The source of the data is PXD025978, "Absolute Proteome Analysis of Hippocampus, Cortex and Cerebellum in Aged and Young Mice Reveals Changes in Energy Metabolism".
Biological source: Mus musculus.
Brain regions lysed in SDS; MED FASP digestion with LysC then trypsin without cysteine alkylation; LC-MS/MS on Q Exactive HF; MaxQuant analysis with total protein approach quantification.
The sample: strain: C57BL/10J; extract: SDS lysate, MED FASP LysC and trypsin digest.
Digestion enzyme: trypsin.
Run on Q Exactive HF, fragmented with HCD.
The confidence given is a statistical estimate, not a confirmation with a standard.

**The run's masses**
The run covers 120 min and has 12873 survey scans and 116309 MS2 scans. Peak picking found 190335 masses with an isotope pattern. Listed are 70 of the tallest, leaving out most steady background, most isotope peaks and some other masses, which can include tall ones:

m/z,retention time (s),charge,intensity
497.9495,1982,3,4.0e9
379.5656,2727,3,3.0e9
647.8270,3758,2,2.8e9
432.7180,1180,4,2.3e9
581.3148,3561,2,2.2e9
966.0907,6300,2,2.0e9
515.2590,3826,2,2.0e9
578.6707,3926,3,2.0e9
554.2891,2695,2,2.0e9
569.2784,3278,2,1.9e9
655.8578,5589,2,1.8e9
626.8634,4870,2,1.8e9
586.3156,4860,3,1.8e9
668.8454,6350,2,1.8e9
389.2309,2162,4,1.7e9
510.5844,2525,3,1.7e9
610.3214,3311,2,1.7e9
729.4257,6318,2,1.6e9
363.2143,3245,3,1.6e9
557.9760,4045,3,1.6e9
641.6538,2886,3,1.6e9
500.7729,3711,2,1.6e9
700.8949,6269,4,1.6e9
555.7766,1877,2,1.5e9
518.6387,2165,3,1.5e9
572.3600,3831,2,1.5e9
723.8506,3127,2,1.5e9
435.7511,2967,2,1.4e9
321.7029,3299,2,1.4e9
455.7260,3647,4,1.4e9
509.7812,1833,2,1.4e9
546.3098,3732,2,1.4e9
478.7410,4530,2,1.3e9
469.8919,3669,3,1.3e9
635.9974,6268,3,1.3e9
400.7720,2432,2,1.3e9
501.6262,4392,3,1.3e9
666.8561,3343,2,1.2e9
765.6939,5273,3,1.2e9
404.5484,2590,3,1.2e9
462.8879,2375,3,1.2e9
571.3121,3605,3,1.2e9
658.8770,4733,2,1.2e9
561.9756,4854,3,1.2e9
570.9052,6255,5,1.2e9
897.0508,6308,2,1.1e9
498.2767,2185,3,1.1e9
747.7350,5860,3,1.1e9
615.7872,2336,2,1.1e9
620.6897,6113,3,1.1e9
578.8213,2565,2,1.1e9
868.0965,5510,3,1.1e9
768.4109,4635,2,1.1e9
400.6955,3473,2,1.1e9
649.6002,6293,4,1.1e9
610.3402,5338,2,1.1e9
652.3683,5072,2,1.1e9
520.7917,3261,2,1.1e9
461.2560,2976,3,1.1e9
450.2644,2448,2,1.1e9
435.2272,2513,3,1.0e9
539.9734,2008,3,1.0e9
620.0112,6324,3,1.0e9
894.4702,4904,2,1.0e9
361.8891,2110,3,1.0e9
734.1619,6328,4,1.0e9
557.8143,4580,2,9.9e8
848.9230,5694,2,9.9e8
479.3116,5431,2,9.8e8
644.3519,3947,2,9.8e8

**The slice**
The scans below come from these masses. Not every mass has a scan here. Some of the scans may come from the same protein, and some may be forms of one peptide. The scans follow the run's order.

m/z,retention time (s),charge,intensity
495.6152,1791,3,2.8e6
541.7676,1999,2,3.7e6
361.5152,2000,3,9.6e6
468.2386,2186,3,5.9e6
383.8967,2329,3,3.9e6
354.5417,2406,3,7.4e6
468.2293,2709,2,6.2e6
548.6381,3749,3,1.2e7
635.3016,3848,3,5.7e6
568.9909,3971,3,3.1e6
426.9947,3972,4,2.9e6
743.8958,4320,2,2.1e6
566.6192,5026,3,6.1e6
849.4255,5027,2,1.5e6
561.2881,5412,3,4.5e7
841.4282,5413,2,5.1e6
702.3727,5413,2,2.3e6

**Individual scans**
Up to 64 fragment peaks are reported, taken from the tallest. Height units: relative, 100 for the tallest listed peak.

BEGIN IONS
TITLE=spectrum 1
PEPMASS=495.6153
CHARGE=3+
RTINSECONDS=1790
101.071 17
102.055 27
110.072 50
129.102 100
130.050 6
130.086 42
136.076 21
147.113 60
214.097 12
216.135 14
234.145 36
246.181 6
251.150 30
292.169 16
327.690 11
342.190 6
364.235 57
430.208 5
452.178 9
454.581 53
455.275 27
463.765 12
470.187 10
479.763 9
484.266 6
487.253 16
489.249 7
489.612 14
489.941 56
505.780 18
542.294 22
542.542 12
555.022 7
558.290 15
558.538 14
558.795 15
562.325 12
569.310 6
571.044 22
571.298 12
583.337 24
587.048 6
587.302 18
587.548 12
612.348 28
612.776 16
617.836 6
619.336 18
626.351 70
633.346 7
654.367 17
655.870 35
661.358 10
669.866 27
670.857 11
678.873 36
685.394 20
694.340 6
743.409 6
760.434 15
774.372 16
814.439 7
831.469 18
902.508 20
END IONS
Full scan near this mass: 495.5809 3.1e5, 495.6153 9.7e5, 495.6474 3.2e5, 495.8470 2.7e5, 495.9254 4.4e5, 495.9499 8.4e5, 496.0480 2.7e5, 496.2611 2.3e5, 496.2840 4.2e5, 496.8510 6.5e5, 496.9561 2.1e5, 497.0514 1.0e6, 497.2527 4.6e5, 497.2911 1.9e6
Matches: {"NRALQAAERLQSK": 0.99}
Fragment ions: y1 147.113, y2 234.145, y6 760.434, y7 831.469, y8 902.508, b3 342.190, b4 455.275, b5 583.337, b5++ 292.169, b6 654.367, b6++ 327.690, b9++ 505.780, b10++ 562.325, b11++ 626.351, b12++ 669.866, y1-H2O 129.102, y1-NH3 130.086, y2-H2O 216.135, y6-NH3 743.409, y7-NH3 814.439, b11-NH3++ 617.836, b12-NH3++ 661.358, parent-H2O+++ 489.612, parent-NH3+++ 489.941, imm Q 101.071, imm E 102.055

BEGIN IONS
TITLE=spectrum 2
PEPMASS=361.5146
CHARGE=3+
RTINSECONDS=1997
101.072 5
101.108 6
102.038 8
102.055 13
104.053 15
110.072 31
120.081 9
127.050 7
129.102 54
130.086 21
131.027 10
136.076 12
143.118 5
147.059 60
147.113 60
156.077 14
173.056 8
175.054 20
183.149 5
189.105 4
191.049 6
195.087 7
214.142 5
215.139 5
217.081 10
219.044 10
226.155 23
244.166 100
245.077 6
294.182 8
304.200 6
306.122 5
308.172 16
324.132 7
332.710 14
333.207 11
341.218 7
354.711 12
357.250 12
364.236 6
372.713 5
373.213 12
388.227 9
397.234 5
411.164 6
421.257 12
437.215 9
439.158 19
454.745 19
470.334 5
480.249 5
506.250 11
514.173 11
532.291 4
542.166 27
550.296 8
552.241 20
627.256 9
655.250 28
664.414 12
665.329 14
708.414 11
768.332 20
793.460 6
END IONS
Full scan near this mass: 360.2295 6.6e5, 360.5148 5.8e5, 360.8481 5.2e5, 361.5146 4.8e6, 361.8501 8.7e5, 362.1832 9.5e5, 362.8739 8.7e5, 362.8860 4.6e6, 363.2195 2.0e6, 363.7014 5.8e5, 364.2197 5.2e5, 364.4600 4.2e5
Matches: {"ACDEGHIIPK": 0.99}
Fragment ions: y1 147.113, y2 244.166, y3 357.250, y4 470.334, y5++ 304.200, y6 664.414, y6++ 332.710, y7 793.460, y7++ 397.234, y8++ 454.745, y9++ 506.250, b2 175.054, y1-H2O 129.102, y1-NH3 130.086, y2-H2O 226.155, y7-H2O++ 388.227, a2 147.059, CD-CO internal 191.049, GH internal 195.087, DE-CO internal 217.081, CD internal 219.044, DE internal 245.077, EGH-H2O internal 306.122, GHI internal 308.172, EGH internal 324.132, HII internal 364.236, GHII internal 421.257, EGHI internal 437.215, DEGH internal 439.158, imm K 101.108, imm E 102.055, imm H 110.072

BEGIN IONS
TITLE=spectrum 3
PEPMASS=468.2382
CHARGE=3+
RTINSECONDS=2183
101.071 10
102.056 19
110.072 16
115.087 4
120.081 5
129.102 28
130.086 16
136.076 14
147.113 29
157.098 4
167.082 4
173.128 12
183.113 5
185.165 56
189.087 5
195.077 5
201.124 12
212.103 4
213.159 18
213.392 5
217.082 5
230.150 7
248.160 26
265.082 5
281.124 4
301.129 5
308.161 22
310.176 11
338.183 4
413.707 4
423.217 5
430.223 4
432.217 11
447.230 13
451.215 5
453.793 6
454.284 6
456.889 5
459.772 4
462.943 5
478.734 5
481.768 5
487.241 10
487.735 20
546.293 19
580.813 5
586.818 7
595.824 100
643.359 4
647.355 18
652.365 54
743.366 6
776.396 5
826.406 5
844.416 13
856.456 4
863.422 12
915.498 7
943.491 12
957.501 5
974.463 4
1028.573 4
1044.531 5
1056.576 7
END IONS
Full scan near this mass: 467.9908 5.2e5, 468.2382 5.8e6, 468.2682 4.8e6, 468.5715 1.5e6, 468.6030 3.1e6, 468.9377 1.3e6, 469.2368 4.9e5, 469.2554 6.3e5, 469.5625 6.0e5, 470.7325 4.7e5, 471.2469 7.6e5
Matches: {"NPSLQSETVHYK": 0.99}
Fragment ions: y1 147.113, y2 310.176, y3 447.230, y4 546.293, y5 647.355, y6 776.396, y7 863.422, y7++ 432.217, y11+++ 430.223, b2 212.103, y1-H2O 129.102, y1-NH3 130.086, y7-H2O++ 423.217, y8-NH3 974.463, y8-H2O++ 487.241, y8-NH3++ 487.735, b2-NH3 195.077, b3-H2O 281.124, TVH internal 338.183, imm Q 101.071, imm E 102.056, imm H 110.072, imm Y 136.076

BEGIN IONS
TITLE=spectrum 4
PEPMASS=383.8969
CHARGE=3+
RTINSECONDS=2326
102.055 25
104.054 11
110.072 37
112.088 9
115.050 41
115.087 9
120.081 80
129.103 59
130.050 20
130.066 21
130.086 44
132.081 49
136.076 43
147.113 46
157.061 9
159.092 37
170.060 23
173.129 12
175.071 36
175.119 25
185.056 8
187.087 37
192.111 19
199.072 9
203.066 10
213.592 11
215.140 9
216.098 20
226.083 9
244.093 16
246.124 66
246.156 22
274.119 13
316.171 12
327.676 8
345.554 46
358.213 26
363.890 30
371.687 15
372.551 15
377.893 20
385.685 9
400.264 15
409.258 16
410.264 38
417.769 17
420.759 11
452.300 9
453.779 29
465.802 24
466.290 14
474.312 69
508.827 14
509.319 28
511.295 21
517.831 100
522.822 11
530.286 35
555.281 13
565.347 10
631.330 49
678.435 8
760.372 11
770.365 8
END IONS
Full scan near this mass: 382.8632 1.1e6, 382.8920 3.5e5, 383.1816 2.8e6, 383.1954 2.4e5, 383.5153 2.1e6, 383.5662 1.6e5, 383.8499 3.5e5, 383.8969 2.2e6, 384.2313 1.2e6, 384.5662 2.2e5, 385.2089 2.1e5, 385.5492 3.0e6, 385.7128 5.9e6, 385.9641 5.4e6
Matches: {"DSLRLVRYK": 0.99}
Fragment ions: y1 147.113, y4 565.347, y5 678.435, y6++ 417.769, y7++ 474.312, y8++ 517.831, y8+++ 345.554, b2 203.066, b7++ 420.759, y1-H2O 129.103, y1-NH3 130.086, y6-NH3++ 409.258, y7-NH3++ 465.802, y8-H2O++ 508.827, y8-NH3++ 509.319, b2-H2O 185.056, a2 175.071, parent-H2O+++ 377.893, imm R-NH3 112.088, imm Y 136.076

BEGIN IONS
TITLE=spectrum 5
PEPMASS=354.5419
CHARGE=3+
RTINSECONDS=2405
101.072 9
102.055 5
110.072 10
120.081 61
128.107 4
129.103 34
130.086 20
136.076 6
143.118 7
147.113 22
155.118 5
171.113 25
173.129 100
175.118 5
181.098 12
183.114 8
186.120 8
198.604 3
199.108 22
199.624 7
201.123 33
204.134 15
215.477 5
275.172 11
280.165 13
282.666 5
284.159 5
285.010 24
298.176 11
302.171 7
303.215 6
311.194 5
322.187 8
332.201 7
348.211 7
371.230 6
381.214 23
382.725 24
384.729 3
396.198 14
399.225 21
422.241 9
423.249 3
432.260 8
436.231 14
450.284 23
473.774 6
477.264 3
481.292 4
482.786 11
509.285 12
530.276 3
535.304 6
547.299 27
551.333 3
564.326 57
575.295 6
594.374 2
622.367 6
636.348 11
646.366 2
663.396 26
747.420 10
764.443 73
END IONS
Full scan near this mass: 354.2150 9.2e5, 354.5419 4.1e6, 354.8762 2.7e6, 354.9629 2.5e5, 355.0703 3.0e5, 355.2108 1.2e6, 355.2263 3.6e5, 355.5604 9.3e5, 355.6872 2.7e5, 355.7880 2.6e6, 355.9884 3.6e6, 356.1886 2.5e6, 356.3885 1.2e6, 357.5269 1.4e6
Matches: {"PTVTVNFRK": 0.99}
Fragment ions: y1 147.113, y2 303.215, y3 450.284, y4 564.326, y4++ 282.666, y5 663.396, y5++ 332.201, y6 764.443, y6++ 382.725, y7++ 432.260, y8++ 482.786, b2 199.108, b3 298.176, b4 399.225, y1-H2O 129.103, y1-NH3 130.086, y4-NH3 547.299, y5-NH3 646.366, y6-NH3 747.420, y7-H2O++ 423.249, y8-H2O++ 473.774, b2-H2O 181.098, b3-H2O 280.165, b4-H2O 381.214, a2 171.113, a4 371.230, TV-CO internal 173.129, TV-H2O internal 183.114, TV internal 201.123, TVT-H2O internal 284.159, TVT internal 302.171, imm F 120.081

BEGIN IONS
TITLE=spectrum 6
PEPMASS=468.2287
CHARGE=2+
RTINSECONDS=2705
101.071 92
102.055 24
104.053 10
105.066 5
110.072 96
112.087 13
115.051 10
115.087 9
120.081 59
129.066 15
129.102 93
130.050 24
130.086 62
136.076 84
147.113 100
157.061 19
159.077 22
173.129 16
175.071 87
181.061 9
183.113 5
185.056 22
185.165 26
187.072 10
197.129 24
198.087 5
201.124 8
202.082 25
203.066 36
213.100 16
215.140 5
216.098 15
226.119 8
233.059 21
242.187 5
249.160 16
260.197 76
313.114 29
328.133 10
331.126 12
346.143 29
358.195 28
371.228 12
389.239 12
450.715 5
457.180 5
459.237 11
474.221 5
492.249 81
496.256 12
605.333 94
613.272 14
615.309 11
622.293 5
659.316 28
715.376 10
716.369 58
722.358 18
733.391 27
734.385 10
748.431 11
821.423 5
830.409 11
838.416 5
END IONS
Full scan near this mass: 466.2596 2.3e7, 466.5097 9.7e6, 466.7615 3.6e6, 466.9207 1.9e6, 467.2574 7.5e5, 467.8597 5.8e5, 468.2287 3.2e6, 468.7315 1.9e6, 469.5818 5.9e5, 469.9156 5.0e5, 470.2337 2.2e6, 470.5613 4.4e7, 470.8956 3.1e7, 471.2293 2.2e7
Matches: {"DSQICELK": 0.99}
Fragment ions: y1 147.113, y2 260.197, y3 389.239, y4 492.249, y5 605.333, y6 733.391, b2 203.066, b3 331.126, y1-H2O 129.102, y1-NH3 130.086, y2-H2O 242.187, y3-H2O 371.228, y6-H2O 715.376, y6-NH3 716.369, y6-H2O++ 358.195, b2-H2O 185.056, b3-H2O 313.114, a2 175.071, SQ-H2O internal 198.087, SQ internal 216.098, CE internal 233.059, ICE-H2O internal 328.133, ICE internal 346.143, imm Q 101.071, imm E 102.055

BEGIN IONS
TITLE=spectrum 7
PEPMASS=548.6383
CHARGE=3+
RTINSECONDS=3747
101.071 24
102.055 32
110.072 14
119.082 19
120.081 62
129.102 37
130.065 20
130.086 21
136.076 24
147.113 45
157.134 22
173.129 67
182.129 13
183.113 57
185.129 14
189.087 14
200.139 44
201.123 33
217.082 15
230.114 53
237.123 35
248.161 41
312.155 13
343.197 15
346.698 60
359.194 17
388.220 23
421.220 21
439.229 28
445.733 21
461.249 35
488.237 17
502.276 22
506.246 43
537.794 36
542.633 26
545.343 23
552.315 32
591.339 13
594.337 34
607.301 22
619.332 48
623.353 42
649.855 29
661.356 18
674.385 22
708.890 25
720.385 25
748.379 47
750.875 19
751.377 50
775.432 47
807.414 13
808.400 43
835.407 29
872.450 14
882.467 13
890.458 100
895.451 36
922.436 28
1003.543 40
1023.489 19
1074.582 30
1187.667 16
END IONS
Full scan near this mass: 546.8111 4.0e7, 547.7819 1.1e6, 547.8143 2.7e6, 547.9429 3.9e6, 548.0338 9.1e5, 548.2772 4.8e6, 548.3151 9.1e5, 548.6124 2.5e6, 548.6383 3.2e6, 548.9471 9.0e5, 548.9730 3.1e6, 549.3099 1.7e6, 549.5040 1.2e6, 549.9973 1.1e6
Matches: {"QVTQLAIDTEERLK": 0.99}
Fragment ions: y1 147.113, y4 545.343, y5 674.385, y6 775.432, y6++ 388.220, y7 890.458, y7++ 445.733, y8 1003.543, y8++ 502.276, y9 1074.582, y9++ 537.794, y10 1187.667, y10++ 594.337, y12++ 708.890, y1-H2O 129.102, y1-NH3 130.086, y7-H2O 872.450, y11-NH3++ 649.855, b3-NH3 312.155, b4-H2O 439.229, b5-H2O 552.315, b6-H2O 623.353, a1 101.071, a2 200.139, parent-H2O+++ 542.633, TQL internal 343.197, imm E 102.055

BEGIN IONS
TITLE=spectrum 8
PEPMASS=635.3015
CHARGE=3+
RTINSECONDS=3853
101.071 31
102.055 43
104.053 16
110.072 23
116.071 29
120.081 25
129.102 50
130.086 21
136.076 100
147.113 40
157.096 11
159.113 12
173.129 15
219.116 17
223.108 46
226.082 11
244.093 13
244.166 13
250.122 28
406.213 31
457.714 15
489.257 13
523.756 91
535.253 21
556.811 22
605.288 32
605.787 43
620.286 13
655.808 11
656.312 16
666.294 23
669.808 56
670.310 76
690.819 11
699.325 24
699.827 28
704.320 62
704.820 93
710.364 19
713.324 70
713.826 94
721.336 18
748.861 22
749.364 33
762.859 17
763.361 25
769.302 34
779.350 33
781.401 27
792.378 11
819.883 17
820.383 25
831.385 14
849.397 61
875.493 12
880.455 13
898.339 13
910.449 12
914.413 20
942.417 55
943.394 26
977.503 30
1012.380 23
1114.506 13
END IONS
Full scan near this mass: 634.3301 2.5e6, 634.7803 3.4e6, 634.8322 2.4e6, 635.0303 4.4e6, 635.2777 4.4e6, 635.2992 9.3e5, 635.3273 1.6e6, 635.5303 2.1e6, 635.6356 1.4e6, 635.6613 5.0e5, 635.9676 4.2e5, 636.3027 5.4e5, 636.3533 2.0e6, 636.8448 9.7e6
Matches: {"ENRLCYYIGATDDAATK": 0.99}
Fragment ions: y1 147.113, y6 620.286, y7 721.336, y8 792.378, y9 849.397, b2 244.093, b6 779.350, b7 942.417, y1-H2O 129.102, y1-NH3 130.086, y2-NH3++ 116.071, y9-H2O 831.385, b2-H2O 226.082, a1 102.055, a7 914.413, imm Y 136.076
Likely also present: RPEGRTYADYESVNECMEGVCK [z=4] - y2 250.122, y4 406.213, y5 535.253, y6 666.294, y7 769.302

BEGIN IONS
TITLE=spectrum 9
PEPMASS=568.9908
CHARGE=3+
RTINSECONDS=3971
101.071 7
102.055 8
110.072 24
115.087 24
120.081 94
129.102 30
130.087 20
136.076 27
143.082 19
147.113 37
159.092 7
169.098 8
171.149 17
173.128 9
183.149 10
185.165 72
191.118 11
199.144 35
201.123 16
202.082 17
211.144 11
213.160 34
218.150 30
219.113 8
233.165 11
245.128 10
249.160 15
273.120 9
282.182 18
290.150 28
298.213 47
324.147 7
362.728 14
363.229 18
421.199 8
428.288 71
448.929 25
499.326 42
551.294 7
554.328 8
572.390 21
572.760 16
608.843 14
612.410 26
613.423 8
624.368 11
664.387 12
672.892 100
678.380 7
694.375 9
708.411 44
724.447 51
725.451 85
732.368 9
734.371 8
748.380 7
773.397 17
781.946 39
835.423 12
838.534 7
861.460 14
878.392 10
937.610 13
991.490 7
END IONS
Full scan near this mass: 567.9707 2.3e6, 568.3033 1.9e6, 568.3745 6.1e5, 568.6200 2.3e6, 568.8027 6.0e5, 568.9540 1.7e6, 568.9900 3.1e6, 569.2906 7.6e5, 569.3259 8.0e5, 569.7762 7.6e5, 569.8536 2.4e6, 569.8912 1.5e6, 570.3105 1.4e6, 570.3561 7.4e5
Matches: {"AAFAPFGRISDARVVK": 0.90}
Fragment ions: y1 147.113, y3++ 173.128, y5 572.390, y11++ 624.368, y12++ 672.892, y13++ 708.411, y14++ 781.946, b2 143.082, b3 290.150, y1-H2O 129.102, y1-NH3 130.087, a2 115.087, imm F 120.081

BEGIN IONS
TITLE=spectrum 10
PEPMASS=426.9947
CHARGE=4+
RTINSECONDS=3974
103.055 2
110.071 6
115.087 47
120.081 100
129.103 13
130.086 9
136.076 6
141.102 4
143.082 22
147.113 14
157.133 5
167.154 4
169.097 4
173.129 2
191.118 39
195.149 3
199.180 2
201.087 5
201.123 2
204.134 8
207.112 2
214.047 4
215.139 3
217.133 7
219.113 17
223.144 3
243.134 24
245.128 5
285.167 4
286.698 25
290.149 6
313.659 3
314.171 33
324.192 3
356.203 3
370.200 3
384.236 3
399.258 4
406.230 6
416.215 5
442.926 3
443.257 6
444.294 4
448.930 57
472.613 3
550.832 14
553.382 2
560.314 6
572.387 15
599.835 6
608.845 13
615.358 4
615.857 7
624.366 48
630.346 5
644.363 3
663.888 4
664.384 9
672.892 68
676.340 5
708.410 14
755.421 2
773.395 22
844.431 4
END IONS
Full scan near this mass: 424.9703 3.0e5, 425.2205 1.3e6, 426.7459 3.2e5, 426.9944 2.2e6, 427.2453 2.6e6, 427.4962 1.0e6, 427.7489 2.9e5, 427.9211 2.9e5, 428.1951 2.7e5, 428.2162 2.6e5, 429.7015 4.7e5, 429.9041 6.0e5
Same neutral mass as scan 9, at another charge and at about the same time. Shared peaks include scan 9's b2, b3, y1, y3++, y5, y11++, y12++ and y13++.
Matches: {"AAFAPFGRISDARVVK": 0.99}
Fragment ions: y1 147.113, y3++ 173.129, y5 572.387, y5++ 286.698, y10++ 550.832, y11++ 624.366, y12++ 672.892, y12+++ 448.930, y13++ 708.410, y13+++ 472.613, b2 143.082, b3 290.149, y1-H2O 129.103, y1-NH3 130.086, y11-H2O++ 615.358, y11-NH3++ 615.857, y12-H2O++ 663.888, y12-NH3++ 664.384, a2 115.087, AP-CO internal 141.102, AP internal 169.097, AF-CO internal 191.118, IS internal 201.123, PF-CO internal 217.133, AF internal 219.113, PF internal 245.128, imm F 120.081

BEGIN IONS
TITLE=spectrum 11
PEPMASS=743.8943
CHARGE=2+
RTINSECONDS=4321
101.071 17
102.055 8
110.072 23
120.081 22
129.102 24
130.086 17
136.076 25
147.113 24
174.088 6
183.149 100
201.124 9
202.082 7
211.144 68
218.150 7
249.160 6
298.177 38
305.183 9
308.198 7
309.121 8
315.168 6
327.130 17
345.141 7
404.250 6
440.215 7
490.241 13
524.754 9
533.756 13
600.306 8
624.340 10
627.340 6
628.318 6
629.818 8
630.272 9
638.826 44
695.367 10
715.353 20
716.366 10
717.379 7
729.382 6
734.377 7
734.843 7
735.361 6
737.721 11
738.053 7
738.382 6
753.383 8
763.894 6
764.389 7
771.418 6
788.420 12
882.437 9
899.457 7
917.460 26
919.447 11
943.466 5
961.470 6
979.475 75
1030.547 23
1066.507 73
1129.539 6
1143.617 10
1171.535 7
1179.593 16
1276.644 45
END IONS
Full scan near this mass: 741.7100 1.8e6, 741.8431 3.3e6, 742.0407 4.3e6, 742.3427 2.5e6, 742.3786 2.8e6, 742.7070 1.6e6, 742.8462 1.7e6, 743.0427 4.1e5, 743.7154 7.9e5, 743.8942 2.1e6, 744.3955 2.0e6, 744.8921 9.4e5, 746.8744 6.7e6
Matches: {"PLPLSPEEGYVSAK": 0.99}
Fragment ions: y1 147.113, y2 218.150, y3 305.183, y4 404.250, y6 624.340, y7 753.383, y9 979.475, y9++ 490.241, y10 1066.507, y10++ 533.756, y11 1179.593, y12 1276.644, y12++ 638.826, y13++ 695.367, b2 211.144, b3 308.198, y1-H2O 129.102, y1-NH3 130.086, y2-NH3 201.124, y7-H2O 735.361, y9-H2O 961.470, y10-H2O++ 524.754, y12-H2O++ 629.818, a2 183.149, PLS internal 298.177, imm E 102.055, imm Y 136.076

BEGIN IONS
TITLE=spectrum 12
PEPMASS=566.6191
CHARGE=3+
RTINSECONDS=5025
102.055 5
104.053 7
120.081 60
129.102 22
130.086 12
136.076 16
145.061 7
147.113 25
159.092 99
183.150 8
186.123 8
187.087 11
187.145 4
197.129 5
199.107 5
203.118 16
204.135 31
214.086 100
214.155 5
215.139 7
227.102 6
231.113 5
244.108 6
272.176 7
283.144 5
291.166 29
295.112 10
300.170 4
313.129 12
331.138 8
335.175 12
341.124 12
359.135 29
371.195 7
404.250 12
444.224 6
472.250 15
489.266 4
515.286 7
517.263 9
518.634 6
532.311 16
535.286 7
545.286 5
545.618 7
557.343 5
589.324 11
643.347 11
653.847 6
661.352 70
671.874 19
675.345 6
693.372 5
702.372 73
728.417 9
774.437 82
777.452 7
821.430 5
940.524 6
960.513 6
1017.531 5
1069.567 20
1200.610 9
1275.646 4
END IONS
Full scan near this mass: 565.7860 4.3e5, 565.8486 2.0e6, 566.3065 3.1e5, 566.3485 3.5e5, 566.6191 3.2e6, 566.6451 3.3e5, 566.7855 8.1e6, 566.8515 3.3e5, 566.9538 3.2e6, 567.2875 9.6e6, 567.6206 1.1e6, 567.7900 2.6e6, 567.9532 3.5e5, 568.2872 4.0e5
Matches: {"FM(+15.99)PESPRFLLEMGK": 0.90}
Fragment ions: y1 147.113, y2 204.135, y3 335.175, y10++ 589.324, y11++ 653.847, y12++ 702.372, b2 295.112, y1-H2O 129.102, y1-NH3 130.086, y2-H2O 186.123, y12-H2O++ 693.372, b2-CH4SO 231.113, parent-CH4SO+++ 545.286, imm E 102.055, imm M 104.053, imm F 120.081, parent-CH4SO+++ isotope 545.618

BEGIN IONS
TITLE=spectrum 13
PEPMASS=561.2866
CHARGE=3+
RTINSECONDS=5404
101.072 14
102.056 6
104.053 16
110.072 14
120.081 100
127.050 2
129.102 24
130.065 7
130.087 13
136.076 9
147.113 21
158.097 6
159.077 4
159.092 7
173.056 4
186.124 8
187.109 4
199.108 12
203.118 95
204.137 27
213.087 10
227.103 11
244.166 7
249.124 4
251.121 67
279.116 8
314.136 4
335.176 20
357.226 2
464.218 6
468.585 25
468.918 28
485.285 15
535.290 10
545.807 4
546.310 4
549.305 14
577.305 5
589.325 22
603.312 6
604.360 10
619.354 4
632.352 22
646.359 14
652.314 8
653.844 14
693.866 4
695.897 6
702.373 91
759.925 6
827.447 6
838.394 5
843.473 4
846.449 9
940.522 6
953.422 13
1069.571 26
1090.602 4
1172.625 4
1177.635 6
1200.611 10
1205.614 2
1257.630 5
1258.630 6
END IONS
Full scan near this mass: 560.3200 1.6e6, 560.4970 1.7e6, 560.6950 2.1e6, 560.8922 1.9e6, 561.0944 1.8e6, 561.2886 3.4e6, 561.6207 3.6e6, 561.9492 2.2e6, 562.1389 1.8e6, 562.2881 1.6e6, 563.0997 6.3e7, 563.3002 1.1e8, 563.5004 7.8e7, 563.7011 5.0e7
Compared with scan 12, the neutral mass is about 16.00 Da lighter. Recurring here: that scan's y1, y2, y3, y10++, y11++ and y12++. Moved by the same mass: that scan's b2 to 279.116.
Matches: {"FMPESPRFLLEMGK": 0.99}
Fragment ions: y1 147.113, y2 204.137, y3 335.176, y4 464.218, y5 577.305, y9 1090.602, y9++ 545.807, y10 1177.635, y10++ 589.325, y11++ 653.844, y12++ 702.373, y12+++ 468.585, b2 279.116, y1-H2O 129.102, y1-NH3 130.087, y2-H2O 186.124, y2-NH3 187.109, y12-NH3++ 693.866, b10-H2O 1200.611, a2 251.121, PE-CO internal 199.108, PE internal 227.103, PES internal 314.136, imm E 102.056, imm M 104.053, imm F 120.081, y12+++ isotope 468.918, y9++ isotope 546.310

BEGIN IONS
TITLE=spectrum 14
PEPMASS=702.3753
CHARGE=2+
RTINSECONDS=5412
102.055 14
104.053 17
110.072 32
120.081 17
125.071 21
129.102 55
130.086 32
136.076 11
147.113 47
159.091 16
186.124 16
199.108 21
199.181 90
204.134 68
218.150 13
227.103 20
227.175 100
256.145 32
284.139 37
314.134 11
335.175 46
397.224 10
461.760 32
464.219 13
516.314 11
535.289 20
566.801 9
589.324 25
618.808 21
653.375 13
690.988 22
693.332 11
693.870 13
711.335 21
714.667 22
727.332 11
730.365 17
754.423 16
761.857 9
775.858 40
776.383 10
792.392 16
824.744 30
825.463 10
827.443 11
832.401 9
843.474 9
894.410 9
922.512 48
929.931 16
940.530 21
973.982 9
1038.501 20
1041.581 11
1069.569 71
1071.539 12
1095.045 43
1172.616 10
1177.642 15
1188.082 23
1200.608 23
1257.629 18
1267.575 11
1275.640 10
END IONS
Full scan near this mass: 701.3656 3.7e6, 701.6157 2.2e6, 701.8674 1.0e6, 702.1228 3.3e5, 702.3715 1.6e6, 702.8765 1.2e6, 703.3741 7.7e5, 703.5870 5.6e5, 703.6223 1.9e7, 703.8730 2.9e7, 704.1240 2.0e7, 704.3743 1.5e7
Compared with scan 13, the neutral mass is about 278.10 Da lighter. The two peak together, so the shorter may have broken off the longer in the ion source. Recurring here: scan 13's y1, y2, y3, y4, y10 and y10++.
Matches: {"PESPRFLLEMGK": 0.99}
Fragment ions: y1 147.113, y2 204.134, y3 335.175, y4 464.219, y10 1177.642, y10++ 589.324, b2 227.103, b3 314.134, b7 827.443, b8 940.530, b9 1069.569, b9++ 535.289, b10 1200.608, b11 1257.629, y1-H2O 129.102, y1-NH3 130.086, y2-H2O 186.124, b8-H2O 922.512, b8-H2O++ 461.760, a2 199.108, a9 1041.581, a10 1172.616, imm E 102.055, imm M 104.053, imm F 120.081

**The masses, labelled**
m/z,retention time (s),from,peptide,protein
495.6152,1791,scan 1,NRALQAAERLQSK,Mpdz
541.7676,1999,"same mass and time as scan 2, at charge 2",ACDEGHIIPK,Ivd
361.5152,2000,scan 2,ACDEGHIIPK,Ivd
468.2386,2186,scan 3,NPSLQSETVHYK,Mgrn1
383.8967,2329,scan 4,DSLRLVRYK,Mgrn1
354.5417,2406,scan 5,PTVTVNFRK,Eif4g1
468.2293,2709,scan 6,DSQICELK,Manf (or a close relative)
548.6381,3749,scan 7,QVTQLAIDTEERLK,Eif4g1
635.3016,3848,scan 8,ENRLCYYIGATDDAATK,Manf
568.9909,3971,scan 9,AAFAPFGRISDARVVK,a variant or close relative of Tial1
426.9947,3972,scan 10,AAFAPFGRISDARVVK,a variant or close relative of Tial1
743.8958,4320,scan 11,PLPLSPEEGYVSAK,Mpdz
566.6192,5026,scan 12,FM(+15.99)PESPRFLLEMGK,Sv2b
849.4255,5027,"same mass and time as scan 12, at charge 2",FM(+15.99)PESPRFLLEMGK,Sv2b
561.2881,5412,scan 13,FMPESPRFLLEMGK,Sv2b
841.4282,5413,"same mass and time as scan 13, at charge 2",FMPESPRFLLEMGK,Sv2b
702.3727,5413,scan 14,PESPRFLLEMGK,Sv2b

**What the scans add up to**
- Scans 1 and 11: 2 peptides of Multiple PDZ domain protein (Mpdz, Q8VBX6). These scans cover residues 8-20 and 779-792 of its 2055 residues.
- Scans 3 and 4: 2 peptides of E3 ubiquitin-protein ligase MGRN1 (Mgrn1, Q9D074). These scans cover residues 93-101 and 153-164 of its 532 residues.
- Scans 5 and 7: 2 peptides of Eukaryotic translation initiation factor 4 gamma 1 (Eif4g1, Q6NZJ6). These scans cover residues 786-799 and 837-845 of its 1600 residues.
- Scans 6 and 8: 2 peptides of Mesencephalic astrocyte-derived neurotrophic factor (Manf, Q9CXI5). These scans cover residues 68-84 and 110-117 of its 179 residues. 1 of the peptides could also come from a close relative.
- Scans 12, 13 and 14: 2 peptides of Synaptic vesicle glycoprotein 2B (Sv2b, Q8BG39). These scans cover residues 296-309 of its 683 residues.